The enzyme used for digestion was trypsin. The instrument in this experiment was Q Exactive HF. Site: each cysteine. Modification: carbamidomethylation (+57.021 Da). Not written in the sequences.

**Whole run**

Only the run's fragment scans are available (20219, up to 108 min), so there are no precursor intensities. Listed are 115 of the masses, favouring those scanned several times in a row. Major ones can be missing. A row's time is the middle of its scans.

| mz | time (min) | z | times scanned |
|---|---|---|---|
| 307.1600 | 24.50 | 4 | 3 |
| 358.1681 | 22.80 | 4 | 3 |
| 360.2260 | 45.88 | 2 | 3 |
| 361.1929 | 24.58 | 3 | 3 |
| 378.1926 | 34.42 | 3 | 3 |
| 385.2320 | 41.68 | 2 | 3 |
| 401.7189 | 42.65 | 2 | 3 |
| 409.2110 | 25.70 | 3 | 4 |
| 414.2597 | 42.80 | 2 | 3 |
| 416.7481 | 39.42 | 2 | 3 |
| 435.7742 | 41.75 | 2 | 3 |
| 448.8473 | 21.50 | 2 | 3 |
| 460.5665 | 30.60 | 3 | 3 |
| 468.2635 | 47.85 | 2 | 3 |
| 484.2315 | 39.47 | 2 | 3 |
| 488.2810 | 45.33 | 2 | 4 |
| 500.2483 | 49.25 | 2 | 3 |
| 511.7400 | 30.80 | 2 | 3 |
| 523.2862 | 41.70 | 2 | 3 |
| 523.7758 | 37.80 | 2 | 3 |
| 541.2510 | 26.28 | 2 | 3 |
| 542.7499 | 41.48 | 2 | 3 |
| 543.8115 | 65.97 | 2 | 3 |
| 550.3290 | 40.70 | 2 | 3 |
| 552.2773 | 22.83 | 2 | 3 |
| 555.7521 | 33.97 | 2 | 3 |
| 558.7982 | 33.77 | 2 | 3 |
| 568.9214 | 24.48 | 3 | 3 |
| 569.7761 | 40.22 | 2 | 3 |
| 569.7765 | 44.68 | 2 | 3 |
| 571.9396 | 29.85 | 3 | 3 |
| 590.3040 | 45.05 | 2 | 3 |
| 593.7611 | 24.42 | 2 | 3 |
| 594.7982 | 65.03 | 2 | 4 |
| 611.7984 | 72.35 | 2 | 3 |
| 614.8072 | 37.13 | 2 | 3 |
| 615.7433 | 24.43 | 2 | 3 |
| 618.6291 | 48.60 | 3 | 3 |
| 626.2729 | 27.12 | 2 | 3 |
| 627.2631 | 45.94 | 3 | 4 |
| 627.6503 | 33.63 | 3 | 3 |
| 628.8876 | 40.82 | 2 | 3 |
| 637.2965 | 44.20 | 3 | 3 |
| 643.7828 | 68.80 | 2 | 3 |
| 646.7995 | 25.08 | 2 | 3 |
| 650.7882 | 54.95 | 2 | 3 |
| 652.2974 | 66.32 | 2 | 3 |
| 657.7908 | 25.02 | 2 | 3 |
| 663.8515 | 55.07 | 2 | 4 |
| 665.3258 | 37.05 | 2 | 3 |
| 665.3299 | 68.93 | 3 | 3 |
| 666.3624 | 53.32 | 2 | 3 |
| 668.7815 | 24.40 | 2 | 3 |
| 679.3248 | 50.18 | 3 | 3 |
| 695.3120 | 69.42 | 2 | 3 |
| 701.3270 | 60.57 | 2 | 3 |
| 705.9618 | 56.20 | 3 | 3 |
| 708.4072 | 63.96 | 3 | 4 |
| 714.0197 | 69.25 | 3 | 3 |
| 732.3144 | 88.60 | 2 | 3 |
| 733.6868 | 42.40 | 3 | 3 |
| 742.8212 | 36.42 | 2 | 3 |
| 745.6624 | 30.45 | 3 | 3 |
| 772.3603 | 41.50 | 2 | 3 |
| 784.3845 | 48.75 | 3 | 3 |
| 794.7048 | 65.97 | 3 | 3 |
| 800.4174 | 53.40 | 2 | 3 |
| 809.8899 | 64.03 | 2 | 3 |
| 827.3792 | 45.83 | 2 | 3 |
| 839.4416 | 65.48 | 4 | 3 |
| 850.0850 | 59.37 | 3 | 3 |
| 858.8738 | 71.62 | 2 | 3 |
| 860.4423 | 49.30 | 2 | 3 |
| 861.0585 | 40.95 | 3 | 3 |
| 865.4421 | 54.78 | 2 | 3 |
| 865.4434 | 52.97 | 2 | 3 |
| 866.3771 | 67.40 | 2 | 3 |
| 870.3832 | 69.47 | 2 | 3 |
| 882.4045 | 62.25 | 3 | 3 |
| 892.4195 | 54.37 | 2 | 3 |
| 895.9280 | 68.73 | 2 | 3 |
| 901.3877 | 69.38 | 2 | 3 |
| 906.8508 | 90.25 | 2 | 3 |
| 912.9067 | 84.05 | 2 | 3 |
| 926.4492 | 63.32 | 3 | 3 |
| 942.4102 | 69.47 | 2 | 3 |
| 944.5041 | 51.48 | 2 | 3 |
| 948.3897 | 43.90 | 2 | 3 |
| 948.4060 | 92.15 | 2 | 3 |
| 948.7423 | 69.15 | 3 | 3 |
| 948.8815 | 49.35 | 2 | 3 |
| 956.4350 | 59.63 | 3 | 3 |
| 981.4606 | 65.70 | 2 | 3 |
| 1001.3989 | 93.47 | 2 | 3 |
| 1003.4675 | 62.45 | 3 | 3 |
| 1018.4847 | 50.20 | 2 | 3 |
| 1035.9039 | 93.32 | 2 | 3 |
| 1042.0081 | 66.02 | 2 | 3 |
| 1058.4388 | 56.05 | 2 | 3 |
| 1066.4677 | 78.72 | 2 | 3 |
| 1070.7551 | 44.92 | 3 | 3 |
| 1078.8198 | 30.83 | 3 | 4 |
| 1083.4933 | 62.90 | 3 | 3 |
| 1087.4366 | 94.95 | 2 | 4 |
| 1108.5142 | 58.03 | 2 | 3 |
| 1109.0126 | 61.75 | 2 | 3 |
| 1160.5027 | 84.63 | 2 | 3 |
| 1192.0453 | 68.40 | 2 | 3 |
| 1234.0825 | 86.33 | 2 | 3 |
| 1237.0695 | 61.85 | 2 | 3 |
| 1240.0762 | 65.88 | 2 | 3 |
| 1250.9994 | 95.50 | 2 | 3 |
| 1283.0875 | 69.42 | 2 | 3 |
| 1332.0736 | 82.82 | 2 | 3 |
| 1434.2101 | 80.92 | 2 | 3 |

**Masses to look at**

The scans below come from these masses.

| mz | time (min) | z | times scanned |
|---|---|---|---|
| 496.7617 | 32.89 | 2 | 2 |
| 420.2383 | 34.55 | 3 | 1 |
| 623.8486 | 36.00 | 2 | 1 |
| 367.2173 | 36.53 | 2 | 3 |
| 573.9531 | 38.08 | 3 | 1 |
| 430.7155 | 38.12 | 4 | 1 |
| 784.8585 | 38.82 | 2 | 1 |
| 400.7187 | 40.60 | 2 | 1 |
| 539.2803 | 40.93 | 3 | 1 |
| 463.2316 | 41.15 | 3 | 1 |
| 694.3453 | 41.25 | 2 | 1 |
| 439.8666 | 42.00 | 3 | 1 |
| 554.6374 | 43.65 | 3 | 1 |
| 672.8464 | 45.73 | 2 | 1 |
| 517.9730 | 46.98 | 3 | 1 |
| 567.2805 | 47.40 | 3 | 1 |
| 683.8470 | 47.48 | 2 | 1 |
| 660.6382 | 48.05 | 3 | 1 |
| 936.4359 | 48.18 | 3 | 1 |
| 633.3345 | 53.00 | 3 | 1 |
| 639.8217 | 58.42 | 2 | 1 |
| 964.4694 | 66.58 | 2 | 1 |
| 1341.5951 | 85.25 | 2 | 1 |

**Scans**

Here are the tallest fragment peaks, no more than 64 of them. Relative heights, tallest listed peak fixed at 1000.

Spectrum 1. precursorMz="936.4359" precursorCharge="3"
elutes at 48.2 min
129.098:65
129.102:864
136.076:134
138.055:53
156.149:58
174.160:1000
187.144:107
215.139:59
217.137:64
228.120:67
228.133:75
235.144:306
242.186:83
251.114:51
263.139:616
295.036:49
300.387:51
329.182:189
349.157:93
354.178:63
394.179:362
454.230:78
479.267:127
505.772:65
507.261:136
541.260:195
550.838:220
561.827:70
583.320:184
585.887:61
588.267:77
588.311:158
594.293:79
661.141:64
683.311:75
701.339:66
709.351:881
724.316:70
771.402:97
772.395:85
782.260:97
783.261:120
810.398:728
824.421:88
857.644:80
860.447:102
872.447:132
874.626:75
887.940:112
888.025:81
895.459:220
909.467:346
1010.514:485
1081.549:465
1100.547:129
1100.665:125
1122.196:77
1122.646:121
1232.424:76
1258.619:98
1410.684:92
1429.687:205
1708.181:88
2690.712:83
Ions assigned:
454.23,y4
541.26,y5
709.35,y7
810.40,y8
909.47,y9
1010.51,y10
1081.55,y11
263.14,b2
394.18,b3
507.26,b4
594.29,b5
129.10,y1-H2O
235.14,a2
479.27,a4
329.18,int ISQ
136.08,immonium Y
Peptide matches:
- YVMISQTTTNDNN(+0.98)NQATVTPASGSYK as its M+1 isotope - 0.20
- YVMISQTTTNDN(+0.98)NNQATVTPASGSYK as its M+1 isotope - 0.20
- YVMISQTTTN(+0.98)DNNNQATVTPASGSYK as its M+1 isotope - 0.15
- YVMISQTTTNDNNN(+0.98)QATVTPASGSYK as its M+1 isotope - 0.15

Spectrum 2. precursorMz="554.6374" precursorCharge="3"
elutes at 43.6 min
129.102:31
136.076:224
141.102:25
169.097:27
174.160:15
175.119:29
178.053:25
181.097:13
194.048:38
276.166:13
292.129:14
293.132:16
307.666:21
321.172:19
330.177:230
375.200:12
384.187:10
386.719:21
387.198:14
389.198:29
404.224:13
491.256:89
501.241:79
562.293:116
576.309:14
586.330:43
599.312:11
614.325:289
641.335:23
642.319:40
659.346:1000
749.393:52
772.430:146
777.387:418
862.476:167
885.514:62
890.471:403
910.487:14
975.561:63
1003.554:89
Ions assigned:
175.12,y1
276.17,y2
404.22,y3
491.26,y4
562.29,y5
659.35,y6
330.18,y6 2+
772.43,y7
386.72,y7 2+
885.51,y8
387.20,b3
501.24,b4
614.33,b5
307.67,b5 2+
777.39,b6
389.20,b6 2+
890.47,b7
1003.55,b8
586.33,b10 2+
641.34,y6-H2O
642.32,y6-NH3
321.17,y6-H2O 2+
749.39,a6
862.48,a7
975.56,a8
141.10,int PA-CO
169.10,int PA
384.19,int PASQ
136.08,immonium Y
Peptide matches:
- RTENLYILPASQTR - 0.99

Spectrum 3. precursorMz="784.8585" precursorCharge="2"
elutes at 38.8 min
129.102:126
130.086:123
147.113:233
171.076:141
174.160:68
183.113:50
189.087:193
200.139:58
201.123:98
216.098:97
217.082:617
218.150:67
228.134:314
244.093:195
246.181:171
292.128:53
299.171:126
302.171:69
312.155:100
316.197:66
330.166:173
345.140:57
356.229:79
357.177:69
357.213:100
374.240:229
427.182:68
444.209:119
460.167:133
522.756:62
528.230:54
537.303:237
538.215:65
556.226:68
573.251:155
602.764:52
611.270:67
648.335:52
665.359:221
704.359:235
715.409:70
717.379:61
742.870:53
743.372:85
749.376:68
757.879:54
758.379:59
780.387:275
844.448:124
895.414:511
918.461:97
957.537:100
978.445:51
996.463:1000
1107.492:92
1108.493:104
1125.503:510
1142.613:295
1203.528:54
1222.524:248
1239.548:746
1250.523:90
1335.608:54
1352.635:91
Ions assigned:
147.11,y1
246.18,y2
374.24,y3
537.30,y4
665.36,y5
780.39,y6
895.41,y7
996.46,y8
1125.50,y9
1239.55,y10
1352.64,y11
217.08,b2
330.17,b3
444.21,b4
573.25,b5
129.10,y1-H2O
130.09,y1-NH3
356.23,y3-H2O
357.21,y3-NH3
648.34,y5-NH3
978.45,y8-H2O
1107.49,y9-H2O
1222.52,y10-NH3
611.27,y10-H2O 2+
1335.61,y11-NH3
312.16,b3-H2O
427.18,b4-NH3
556.23,b5-NH3
189.09,a2
302.17,a3
216.10,int NE-CO
244.09,int NE
292.13,int QY
345.14,int NET
357.18,int INE
460.17,int NETD
1108.49,y9-H2O isotope
Peptide matches:
- TDINETDDQYQVK - 0.99
Another precursor seems to contribute: INAQGQLEQQQLAK, charge 2, m/z 784.92; its peaks: y2 218.15, b2 228.13, b3 299.17, y6 715.41, y7 844.45, y8 957.54, y10 1142.61

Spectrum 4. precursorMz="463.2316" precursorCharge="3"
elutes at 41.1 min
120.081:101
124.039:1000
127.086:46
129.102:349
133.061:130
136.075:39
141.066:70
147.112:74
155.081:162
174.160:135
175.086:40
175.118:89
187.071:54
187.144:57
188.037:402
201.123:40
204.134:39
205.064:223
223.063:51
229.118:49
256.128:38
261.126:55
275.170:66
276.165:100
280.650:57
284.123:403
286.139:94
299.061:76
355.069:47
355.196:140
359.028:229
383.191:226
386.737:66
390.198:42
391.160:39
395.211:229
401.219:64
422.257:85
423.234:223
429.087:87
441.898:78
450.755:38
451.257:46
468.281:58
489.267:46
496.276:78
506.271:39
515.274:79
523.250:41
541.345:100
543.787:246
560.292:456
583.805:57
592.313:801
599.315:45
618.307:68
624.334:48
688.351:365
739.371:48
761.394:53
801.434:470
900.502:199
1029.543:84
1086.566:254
Ions assigned:
175.12,y1
276.17,y2
423.23,y3
560.29,y4
280.65,y4 2+
688.35,y5
801.43,y6
401.22,y6 2+
900.50,y7
450.76,y7 2+
1029.54,y8
515.27,y8 2+
1086.57,y9
543.79,y9 2+
592.31,y10 2+
395.21,y10 3+
205.06,b2
506.27,y8-H2O 2+
583.81,y10-NH3 2+
141.07,b2-CH4SO
523.25,b6-CH4SO
441.90,precursor-CH4SO 3+
127.09,int PG-CO
155.08,int PG
187.07,int GE
201.12,int EV-CO
229.12,int EV
284.12,int PGE
286.14,int GEV
383.19,int PGEV
496.28,int PGEVL
624.33,int PGEVLQ
120.08,immonium F
Peptide matches:
- GM(+15.99)PGEVLQHFTR - 0.99

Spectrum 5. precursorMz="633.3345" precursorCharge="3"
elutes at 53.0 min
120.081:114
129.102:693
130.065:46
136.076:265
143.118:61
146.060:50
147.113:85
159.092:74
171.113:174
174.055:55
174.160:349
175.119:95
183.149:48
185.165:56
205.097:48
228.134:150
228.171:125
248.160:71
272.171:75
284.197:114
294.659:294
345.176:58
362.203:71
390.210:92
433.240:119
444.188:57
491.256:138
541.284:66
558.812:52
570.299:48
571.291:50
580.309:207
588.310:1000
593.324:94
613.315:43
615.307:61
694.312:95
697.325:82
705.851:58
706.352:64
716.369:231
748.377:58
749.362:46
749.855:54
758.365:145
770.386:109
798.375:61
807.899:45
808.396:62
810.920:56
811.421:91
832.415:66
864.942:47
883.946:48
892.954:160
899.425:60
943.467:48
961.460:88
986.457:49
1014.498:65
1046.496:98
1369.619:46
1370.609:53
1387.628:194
Ions assigned: no ion series assigned
Peptide matches: none found

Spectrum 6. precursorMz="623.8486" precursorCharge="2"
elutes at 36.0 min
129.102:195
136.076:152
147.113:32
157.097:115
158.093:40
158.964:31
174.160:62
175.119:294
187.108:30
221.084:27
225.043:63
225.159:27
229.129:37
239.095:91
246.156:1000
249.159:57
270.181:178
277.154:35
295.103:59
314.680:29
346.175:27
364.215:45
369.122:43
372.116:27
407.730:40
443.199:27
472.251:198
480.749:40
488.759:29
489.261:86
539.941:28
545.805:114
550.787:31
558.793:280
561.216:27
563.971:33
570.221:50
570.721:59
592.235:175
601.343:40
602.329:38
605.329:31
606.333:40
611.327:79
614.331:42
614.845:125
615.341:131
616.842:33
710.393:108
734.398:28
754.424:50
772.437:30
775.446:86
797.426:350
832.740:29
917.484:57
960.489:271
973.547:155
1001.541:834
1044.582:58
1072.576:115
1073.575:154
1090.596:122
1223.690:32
Ions assigned:
175.12,y1
246.16,y2
472.25,y4
314.68,y5 2+
364.22,y6 2+
407.73,y7 2+
489.26,y8 2+
1090.60,y9
545.81,y9 2+
157.10,b2
270.18,b3
775.45,b7
1001.54,b9
1072.58,b10
158.09,y1-NH3
229.13,y2-NH3
611.33,y5-NH3
710.39,y6-NH3
797.43,y7-NH3
960.49,y8-NH3
480.75,y8-NH3 2+
1073.58,y9-NH3
129.10,a2
973.55,a9
1044.58,a10
614.85,precursor-H2O 2+
615.34,precursor-NH3 2+
187.11,int SV
249.16,int LY-CO
277.15,int LY
136.08,immonium Y
Peptide matches:
- GVLYSVRPEAR - 0.99

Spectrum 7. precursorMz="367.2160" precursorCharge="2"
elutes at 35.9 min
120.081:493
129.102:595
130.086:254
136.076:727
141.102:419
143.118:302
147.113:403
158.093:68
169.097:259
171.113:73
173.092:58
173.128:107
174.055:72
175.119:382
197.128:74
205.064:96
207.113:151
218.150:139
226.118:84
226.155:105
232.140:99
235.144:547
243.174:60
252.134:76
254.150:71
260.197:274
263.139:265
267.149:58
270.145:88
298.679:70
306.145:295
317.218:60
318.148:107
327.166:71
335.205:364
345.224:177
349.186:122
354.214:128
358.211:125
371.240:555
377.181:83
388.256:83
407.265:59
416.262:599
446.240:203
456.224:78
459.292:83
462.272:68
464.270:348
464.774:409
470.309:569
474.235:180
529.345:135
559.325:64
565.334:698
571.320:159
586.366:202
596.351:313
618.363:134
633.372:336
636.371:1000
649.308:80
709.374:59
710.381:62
Ions assigned:
147.11,y1
260.20,y2
407.27,y3
565.33,y5
636.37,y6
169.10,b2
270.15,b3
327.17,b4
474.24,b5
129.10,y1-H2O
130.09,y1-NH3
618.36,y6-H2O
252.13,b3-H2O
456.22,b5-H2O
141.10,a2
446.24,a5
358.21,precursor-H2O 2+
306.15,int TGF
377.18,int ATGF
120.08,immonium F
Peptide matches:
- PATGFLK - 0.99

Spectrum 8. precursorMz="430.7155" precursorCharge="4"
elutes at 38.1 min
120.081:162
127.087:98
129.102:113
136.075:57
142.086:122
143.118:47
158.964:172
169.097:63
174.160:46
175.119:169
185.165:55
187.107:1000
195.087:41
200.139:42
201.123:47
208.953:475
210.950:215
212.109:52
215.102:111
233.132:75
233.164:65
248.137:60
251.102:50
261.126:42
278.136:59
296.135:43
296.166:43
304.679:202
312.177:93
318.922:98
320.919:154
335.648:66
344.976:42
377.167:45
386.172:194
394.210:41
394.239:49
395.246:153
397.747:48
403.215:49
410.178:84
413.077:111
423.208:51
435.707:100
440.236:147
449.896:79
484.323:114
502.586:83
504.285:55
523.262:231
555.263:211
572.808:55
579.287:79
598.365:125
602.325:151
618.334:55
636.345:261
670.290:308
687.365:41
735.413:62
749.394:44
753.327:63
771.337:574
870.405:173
Ions assigned:
175.12,y1
312.18,y2
440.24,y3
555.26,y4
278.14,y4 2+
670.29,y5
335.65,y5 2+
771.34,y6
386.17,y6 2+
870.41,y7
435.71,y7 2+
449.90,y11 3+
502.59,y13 3+
215.10,b2
423.21,y3-NH3
212.11,y3-NH3 2+
753.33,y6-H2O
377.17,y6-H2O 2+
187.11,a2
195.09,int GH
201.12,int VT
296.14,int TGH
410.18,int TGHN
Peptide matches:
- DVTGHNLLVTDDQHR - 0.99

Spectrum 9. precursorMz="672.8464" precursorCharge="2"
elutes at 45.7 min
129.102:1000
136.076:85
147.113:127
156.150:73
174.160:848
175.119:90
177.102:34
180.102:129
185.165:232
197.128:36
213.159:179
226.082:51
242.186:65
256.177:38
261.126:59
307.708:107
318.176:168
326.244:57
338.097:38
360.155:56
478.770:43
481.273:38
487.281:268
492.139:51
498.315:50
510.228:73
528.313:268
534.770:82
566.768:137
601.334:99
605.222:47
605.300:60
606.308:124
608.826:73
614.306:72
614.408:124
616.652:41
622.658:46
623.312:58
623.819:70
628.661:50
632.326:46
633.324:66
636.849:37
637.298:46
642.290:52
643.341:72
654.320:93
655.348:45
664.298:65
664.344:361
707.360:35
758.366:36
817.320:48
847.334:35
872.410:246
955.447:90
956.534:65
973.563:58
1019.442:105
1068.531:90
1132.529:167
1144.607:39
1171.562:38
Ions assigned:
147.11,y1
318.18,y3
528.31,y5
643.34,y6
758.37,y7
872.41,y8
1019.44,y9
510.23,y9 2+
1132.53,y10
566.77,y10 2+
213.16,b2
326.24,b3
129.10,y1-H2O
955.45,y9-CH4SO
1068.53,y10-CH4SO
534.77,y10-CH4SO 2+
185.17,a2
492.14,int M(+15.99)NDD
Peptide matches:
- LVLM(+15.99)NDDPIGNK - 0.99

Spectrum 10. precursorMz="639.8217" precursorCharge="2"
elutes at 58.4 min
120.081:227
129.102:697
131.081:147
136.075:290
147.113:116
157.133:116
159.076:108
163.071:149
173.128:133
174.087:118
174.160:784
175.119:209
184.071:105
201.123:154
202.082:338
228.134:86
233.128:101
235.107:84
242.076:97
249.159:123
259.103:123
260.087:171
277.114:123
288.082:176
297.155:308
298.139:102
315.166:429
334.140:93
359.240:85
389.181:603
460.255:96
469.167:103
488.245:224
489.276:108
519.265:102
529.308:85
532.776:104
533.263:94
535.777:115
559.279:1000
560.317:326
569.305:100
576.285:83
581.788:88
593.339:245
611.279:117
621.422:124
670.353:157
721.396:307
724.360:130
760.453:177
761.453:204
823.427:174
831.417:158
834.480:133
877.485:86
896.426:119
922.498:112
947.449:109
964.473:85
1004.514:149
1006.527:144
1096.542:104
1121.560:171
Ions assigned:
175.12,y1
359.24,y3
593.34,y5
721.40,y6
834.48,y7
1006.53,y9
159.08,b2
489.28,y4-NH3
131.08,a2
120.08,immonium F
Peptide matches:
- SANGDIQSFLAR - 0.90

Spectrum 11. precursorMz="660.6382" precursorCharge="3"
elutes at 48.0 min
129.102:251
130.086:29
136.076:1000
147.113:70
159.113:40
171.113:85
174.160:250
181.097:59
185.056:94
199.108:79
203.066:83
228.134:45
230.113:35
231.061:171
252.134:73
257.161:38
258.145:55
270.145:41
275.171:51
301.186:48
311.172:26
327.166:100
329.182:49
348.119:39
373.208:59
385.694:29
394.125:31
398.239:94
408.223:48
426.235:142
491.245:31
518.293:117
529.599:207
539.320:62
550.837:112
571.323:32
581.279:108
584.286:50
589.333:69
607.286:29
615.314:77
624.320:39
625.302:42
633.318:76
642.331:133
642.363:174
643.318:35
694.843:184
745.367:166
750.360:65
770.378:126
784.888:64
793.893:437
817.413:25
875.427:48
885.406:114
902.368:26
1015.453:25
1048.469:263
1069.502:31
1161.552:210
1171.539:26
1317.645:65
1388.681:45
Ions assigned:
147.11,y1
275.17,y2
518.29,y5
633.32,y6
770.38,y7
385.69,y7 2+
885.41,y8
1048.47,y9
1161.55,y10
581.28,y10 2+
1317.65,y12
1388.68,y13
694.84,y13 2+
745.37,y14 2+
793.89,y15 2+
529.60,y15 3+
875.43,y16 2+
231.06,b2
394.13,b3
129.10,y1-H2O
130.09,y1-NH3
257.16,y2-H2O
258.15,y2-NH3
615.31,y6-H2O
784.89,y15-H2O 2+
203.07,a2
171.11,int PT-CO
181.10,int PT-H2O
199.11,int PT
228.13,int VQ
230.11,int TAG
252.13,int PTA-H2O
270.15,int PTA
327.17,int PTAG
329.18,int TAGV
426.24,int PTAGV
539.32,int PTAGVI
136.08,immonium Y
Peptide matches:
- DDYPTAGVIYDHDGSVQK - 0.99

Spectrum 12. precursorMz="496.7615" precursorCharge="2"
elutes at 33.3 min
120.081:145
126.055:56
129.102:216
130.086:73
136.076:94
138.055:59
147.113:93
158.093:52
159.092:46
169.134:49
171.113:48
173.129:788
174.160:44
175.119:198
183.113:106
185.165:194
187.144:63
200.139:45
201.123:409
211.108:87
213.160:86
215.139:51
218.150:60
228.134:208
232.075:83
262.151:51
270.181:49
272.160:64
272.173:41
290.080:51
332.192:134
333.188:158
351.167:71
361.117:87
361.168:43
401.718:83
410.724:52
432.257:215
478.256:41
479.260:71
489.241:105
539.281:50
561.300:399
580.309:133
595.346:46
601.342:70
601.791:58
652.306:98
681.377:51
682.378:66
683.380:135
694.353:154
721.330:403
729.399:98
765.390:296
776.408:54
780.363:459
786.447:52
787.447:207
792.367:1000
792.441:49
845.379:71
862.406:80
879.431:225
Ions assigned:
147.11,y1
218.15,y2
332.19,y3
479.26,y4
580.31,y5
694.35,y6
765.39,y7
879.43,y8
228.13,b2
129.10,y1-H2O
130.09,y1-NH3
201.12,y2-NH3
862.41,y8-NH3
211.11,b2-NH3
200.14,a2
120.08,immonium F
Peptide matches:
- LNANTFNAK - 0.99

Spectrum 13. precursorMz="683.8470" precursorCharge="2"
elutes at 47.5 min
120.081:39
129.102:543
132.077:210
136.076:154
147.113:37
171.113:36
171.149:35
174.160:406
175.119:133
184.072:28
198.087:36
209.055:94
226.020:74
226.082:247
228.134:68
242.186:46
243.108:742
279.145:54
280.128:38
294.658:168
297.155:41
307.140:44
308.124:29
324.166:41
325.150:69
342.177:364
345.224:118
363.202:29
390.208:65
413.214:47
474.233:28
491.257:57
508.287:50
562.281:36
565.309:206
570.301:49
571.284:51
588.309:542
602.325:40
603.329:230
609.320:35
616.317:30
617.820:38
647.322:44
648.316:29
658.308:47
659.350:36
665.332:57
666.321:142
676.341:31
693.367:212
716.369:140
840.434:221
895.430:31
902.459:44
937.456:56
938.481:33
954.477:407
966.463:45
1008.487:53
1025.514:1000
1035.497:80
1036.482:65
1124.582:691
Ions assigned:
175.12,y1
345.22,y3
508.29,y4
565.31,y5
693.37,y6
840.43,y7
954.48,y8
1025.51,y9
1124.58,y10
243.11,b2
342.18,b3
413.21,b4
491.26,y4-NH3
676.34,y6-NH3
937.46,y8-NH3
1008.49,y9-NH3
226.08,b2-NH3
324.17,b3-H2O
325.15,b3-NH3
171.11,int VA
228.13,int QV
120.08,immonium F
136.08,immonium Y
Peptide matches:
- NQVANFQGYGLR - 0.99

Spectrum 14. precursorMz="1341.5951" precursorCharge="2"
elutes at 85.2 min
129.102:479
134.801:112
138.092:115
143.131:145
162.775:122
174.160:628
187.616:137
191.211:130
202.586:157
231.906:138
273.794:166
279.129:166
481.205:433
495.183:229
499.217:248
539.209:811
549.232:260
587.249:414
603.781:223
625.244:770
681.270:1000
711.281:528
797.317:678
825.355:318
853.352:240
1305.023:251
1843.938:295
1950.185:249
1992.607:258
Ions assigned: no ion series assigned
Peptide matches: not identified

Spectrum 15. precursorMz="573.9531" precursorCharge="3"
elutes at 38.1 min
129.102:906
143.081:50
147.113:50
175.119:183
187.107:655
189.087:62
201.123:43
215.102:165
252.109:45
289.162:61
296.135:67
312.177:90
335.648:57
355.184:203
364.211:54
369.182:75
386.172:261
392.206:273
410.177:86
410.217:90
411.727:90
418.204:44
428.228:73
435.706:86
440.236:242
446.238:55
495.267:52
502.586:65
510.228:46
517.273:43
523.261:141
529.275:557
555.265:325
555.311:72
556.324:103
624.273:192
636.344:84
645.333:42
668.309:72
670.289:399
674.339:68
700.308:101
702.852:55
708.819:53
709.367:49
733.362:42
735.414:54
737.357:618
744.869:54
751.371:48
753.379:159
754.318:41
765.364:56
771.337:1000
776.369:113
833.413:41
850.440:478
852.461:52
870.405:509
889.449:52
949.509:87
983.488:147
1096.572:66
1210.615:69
The same neutral mass as scan 8, at another charge and at about the same time. The peaks in common include scan 8's y4, y5, y5 2+, y6, y6 2+, y7, y7 2+ and y13 3+.
Ions assigned:
175.12,y1
312.18,y2
440.24,y3
555.27,y4
670.29,y5
335.65,y5 2+
771.34,y6
386.17,y6 2+
870.41,y7
435.71,y7 2+
983.49,y8
1096.57,y9
1210.62,y10
674.34,y11 2+
702.85,y12 2+
753.38,y13 2+
502.59,y13 3+
215.10,b2
510.23,b5
624.27,b6
737.36,b7
369.18,b7 2+
850.44,b8
949.51,b9
744.87,y13-NH3 2+
833.41,b8-NH3
517.27,b10-NH3 2+
187.11,a2
201.12,int VT
252.11,int HN
296.14,int TGH
410.18,int TGHN
Peptide matches:
- DVTGHNLLVTDDQHR - 0.99

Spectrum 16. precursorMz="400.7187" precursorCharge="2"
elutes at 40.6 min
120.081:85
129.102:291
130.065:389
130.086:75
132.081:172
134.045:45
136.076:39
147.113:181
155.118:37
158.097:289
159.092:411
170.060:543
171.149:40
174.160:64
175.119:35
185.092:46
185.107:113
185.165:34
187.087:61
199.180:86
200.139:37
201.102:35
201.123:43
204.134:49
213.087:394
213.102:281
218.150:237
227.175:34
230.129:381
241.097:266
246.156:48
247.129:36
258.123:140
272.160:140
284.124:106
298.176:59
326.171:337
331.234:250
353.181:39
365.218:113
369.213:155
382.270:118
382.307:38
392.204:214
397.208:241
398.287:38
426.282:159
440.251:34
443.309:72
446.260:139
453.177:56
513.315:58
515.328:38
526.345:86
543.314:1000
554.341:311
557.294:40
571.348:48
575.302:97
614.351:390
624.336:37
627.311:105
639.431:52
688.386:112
Ions assigned:
147.11,y1
218.15,y2
331.23,y3
446.26,y4
543.31,y5
272.16,y5 2+
614.35,y6
258.12,b2
129.10,y1-H2O
130.09,y1-NH3
200.14,y2-H2O
201.12,y2-NH3
230.13,a2
392.20,precursor-NH3 2+
284.12,int APD
326.17,int PDI
397.21,int APDI
159.09,immonium W
Peptide matches:
- WAPDIAK - 0.99

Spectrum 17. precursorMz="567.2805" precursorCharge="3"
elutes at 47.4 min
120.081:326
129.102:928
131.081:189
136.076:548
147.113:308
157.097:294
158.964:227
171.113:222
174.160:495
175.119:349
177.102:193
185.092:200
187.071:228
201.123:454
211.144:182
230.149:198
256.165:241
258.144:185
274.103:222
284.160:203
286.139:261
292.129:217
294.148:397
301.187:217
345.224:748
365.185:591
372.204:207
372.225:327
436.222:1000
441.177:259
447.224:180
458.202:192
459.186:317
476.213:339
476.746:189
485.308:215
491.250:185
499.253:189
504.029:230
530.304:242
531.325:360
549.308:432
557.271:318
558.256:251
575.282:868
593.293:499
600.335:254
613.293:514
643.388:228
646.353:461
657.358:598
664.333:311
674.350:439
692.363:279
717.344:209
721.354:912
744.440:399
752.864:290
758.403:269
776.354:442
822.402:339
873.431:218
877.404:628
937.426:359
Ions assigned:
147.11,y1
294.15,y2
365.19,y3
436.22,y4
549.31,y5
664.33,y6
721.35,y7
822.40,y8
937.43,y9
292.13,b2
593.29,b5
692.36,b6
129.10,y1-H2O
230.15,y2-CH4SO
301.19,y3-CH4SO
372.23,y4-CH4SO
485.31,y5-CH4SO
600.34,y6-CH4SO
657.36,y7-CH4SO
758.40,y8-CH4SO
873.43,y9-CH4SO
476.21,b4-H2O
575.28,b5-H2O
674.35,b6-H2O
256.17,int IAA
274.10,int DTG
286.14,int VAD
136.08,immonium Y
Peptide matches:
- QYTTVVADTGDIAAM(+15.99)K - 0.99

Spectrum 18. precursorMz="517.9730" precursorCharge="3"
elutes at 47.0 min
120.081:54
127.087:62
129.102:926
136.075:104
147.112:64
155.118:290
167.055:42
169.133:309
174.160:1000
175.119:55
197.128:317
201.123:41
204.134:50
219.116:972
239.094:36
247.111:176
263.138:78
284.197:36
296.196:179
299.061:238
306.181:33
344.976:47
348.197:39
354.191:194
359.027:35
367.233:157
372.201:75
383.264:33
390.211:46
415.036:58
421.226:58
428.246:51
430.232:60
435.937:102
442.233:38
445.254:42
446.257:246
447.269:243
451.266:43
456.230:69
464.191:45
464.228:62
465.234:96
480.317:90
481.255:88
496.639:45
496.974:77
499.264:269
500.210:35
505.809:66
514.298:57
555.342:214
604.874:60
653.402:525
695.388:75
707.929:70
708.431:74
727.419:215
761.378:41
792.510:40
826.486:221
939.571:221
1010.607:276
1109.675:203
Ions assigned:
147.11,y1
204.13,y2
514.30,y5
727.42,y7
826.49,y8
939.57,y9
1010.61,y10
505.81,y10 2+
1109.68,y11
555.34,y11 2+
604.87,y12 2+
653.40,y13 2+
435.94,y13 3+
247.11,b2
129.10,y1-H2O
219.12,a2
496.64,precursor-CH4SO 3+
284.20,int VAL
296.20,int VPV
367.23,int PVVA
383.26,int VVAL
480.32,int PVVAL
496.97,precursor-CH4SO 3+ isotope
Peptide matches:
- M(+15.99)VPVVALVGRPNVGK - 0.99

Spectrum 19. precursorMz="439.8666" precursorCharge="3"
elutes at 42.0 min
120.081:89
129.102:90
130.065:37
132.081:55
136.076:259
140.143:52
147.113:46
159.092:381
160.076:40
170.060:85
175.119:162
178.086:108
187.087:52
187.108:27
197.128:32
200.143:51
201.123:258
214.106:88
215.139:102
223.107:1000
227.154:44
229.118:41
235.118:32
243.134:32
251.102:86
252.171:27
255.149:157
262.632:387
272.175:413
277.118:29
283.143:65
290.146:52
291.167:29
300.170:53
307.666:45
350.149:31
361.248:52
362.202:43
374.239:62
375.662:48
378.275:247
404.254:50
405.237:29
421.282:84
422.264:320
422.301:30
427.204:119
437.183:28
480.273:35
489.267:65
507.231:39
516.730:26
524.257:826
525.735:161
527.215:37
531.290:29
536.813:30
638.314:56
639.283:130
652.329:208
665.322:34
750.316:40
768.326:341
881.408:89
Ions assigned:
175.12,y1
290.15,y2
427.20,y3
214.11,y3 2+
524.26,y4
262.63,y4 2+
639.28,y5
768.33,y6
881.41,y7
251.10,b2
437.18,b3
507.23,y4-NH3
750.32,y6-H2O
375.66,y6-H2O 2+
525.74,y8-NH3 2+
223.11,a2
215.14,int IE-CO
235.12,int PH
243.13,int IE
272.18,int WI-CO
300.17,int WI
350.15,int YW
136.08,immonium Y
159.09,immonium W
Peptide matches:
- SYWIEDPHDR - 0.99

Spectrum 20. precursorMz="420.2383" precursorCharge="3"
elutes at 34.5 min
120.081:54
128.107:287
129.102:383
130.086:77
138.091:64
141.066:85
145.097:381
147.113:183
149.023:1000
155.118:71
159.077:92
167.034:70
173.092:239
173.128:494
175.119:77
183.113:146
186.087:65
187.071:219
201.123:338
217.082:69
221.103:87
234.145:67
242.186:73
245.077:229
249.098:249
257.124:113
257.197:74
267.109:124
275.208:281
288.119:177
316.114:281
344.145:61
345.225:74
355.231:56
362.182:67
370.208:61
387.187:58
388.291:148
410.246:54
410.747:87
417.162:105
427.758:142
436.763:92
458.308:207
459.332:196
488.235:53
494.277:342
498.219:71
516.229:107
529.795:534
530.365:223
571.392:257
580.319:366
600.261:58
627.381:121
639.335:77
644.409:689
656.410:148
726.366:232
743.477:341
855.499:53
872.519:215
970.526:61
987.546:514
Ions assigned:
147.11,y1
275.21,y2
388.29,y3
459.33,y4
530.37,y5
644.41,y6
743.48,y7
872.52,y8
436.76,y8 2+
987.55,y9
494.28,y9 2+
529.80,y10 2+
580.32,y11 2+
201.12,b2
387.19,b4
516.23,b5
129.10,y1-H2O
130.09,y1-NH3
257.20,y2-H2O
627.38,y6-NH3
855.50,y8-NH3
427.76,y8-H2O 2+
970.53,y9-NH3
183.11,b2-H2O
498.22,b5-H2O
173.13,a2
488.24,a5
145.10,int TA-CO
159.08,int AD-CO
173.09,int TA
186.09,int NA
187.07,int AD
217.08,int DE-CO
242.19,int IK
245.08,int DE
257.12,int NAA
288.12,int TAD
316.11,int ADE
344.15,int DEV
370.21,int NAAI
417.16,int TADE
Peptide matches:
- VTADEVNAAIKK - 0.99

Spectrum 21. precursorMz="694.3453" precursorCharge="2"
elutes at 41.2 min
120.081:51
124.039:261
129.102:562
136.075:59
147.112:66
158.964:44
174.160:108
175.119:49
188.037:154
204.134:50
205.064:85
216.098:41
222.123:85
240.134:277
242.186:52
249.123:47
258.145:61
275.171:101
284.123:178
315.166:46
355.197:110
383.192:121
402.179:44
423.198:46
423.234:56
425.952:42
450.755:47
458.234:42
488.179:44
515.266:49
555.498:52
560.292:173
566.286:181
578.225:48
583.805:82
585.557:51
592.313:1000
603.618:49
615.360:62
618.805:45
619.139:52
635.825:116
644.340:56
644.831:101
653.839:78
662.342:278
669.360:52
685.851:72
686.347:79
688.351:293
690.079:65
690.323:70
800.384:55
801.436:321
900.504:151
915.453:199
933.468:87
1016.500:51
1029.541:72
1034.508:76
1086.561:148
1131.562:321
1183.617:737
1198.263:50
Same neutral mass as scan 4, at another charge and at about the same time. The peaks in common include that scan's y4, y5, y6, y7, y7 2+, y8, y9 and y10 2+.
Ions assigned:
175.12,y1
423.23,y3
560.29,y4
688.35,y5
801.44,y6
900.50,y7
450.76,y7 2+
1029.54,y8
1086.56,y9
1183.62,y10
592.31,y10 2+
205.06,b2
488.18,b5
583.81,y10-NH3 2+
662.34,precursor-CH4SO 2+
284.12,int PGE
383.19,int PGEV
120.08,immonium F
Peptide matches:
- GM(+15.99)PGEVLQHFTR - 0.99

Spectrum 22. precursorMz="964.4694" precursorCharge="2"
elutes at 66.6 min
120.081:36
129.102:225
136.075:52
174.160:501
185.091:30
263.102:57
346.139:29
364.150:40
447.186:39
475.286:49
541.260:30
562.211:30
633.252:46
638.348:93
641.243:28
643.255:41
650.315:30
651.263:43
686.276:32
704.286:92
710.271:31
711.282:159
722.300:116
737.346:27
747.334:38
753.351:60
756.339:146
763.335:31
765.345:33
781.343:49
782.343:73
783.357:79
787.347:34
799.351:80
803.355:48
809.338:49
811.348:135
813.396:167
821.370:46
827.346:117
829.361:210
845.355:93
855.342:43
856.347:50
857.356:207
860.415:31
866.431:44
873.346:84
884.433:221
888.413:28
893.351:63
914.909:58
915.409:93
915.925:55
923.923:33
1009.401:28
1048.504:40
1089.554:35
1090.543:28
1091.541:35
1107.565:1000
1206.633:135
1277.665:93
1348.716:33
Ions assigned:
475.29,y4
638.35,y5
1107.57,y10
1206.63,y11
1277.67,y12
1348.72,y13
263.10,b2
364.15,b3
651.26,b6
722.30,b7
821.37,b8
129.10,y1-H2O
1089.55,y10-H2O
1090.54,y10-NH3
346.14,b3-H2O
447.19,b4-H2O
562.21,b5-H2O
633.25,b6-H2O
704.29,b7-H2O
803.36,b8-H2O
120.08,immonium F
136.08,immonium Y
1091.54,y10-NH3 isotope
Peptide matches:
- DFTTDAAVPSAVDYNLTK - 0.90

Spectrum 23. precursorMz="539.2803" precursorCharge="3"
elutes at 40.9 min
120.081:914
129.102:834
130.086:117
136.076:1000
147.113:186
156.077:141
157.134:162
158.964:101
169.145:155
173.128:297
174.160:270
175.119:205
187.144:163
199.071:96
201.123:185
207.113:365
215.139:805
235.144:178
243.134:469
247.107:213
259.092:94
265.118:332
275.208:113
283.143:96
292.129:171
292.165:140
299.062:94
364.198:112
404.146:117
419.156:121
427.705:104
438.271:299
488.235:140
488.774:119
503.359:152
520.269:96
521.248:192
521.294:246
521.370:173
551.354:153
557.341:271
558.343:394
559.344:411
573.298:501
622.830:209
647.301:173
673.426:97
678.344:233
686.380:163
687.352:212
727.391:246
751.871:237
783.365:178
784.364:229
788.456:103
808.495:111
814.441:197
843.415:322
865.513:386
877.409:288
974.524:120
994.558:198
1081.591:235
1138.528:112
Ions assigned:
147.11,y1
275.21,y2
438.27,y3
551.35,y4
808.50,y7
865.51,y8
994.56,y9
1081.59,y10
622.83,y11 2+
687.35,y12 2+
751.87,y13 2+
243.13,b2
129.10,y1-H2O
130.09,y1-NH3
488.77,y9-H2O 2+
678.34,y12-H2O 2+
215.14,a2
136.08,immonium Y
Peptide matches:
- LEEYSEGSGLIYKK - 0.99

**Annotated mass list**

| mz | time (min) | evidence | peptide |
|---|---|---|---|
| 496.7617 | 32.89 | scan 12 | LNANTFNAK |
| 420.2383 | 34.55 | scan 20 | VTADEVNAAIKK |
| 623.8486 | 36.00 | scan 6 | GVLYSVRPEAR |
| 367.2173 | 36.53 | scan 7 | PATGFLK |
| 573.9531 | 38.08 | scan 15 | DVTGHNLLVTDDQHR |
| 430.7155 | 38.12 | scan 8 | DVTGHNLLVTDDQHR |
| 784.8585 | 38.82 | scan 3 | TDINETDDQYQVK |
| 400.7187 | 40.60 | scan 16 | WAPDIAK |
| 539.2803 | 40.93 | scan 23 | LEEYSEGSGLIYKK |
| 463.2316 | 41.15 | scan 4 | GM(+15.99)PGEVLQHFTR |
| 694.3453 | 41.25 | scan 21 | GM(+15.99)PGEVLQHFTR |
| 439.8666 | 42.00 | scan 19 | SYWIEDPHDR |
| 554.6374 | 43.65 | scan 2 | RTENLYILPASQTR |
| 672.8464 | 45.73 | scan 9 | LVLM(+15.99)NDDPIGNK |
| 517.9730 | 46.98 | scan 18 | M(+15.99)VPVVALVGRPNVGK |
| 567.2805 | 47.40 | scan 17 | QYTTVVADTGDIAAM(+15.99)K |
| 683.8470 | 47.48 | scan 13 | NQVANFQGYGLR |
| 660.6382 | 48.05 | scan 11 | DDYPTAGVIYDHDGSVQK |
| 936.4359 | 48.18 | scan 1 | YVMISQTTTNDNN(+0.98)NQATVTPASGSYK as its M+1 isotope (only a guess) |
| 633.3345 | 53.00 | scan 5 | unlabelled |
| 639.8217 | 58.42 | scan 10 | SANGDIQSFLAR |
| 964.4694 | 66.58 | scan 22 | DFTTDAAVPSAVDYNLTK |
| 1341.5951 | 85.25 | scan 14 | unlabelled |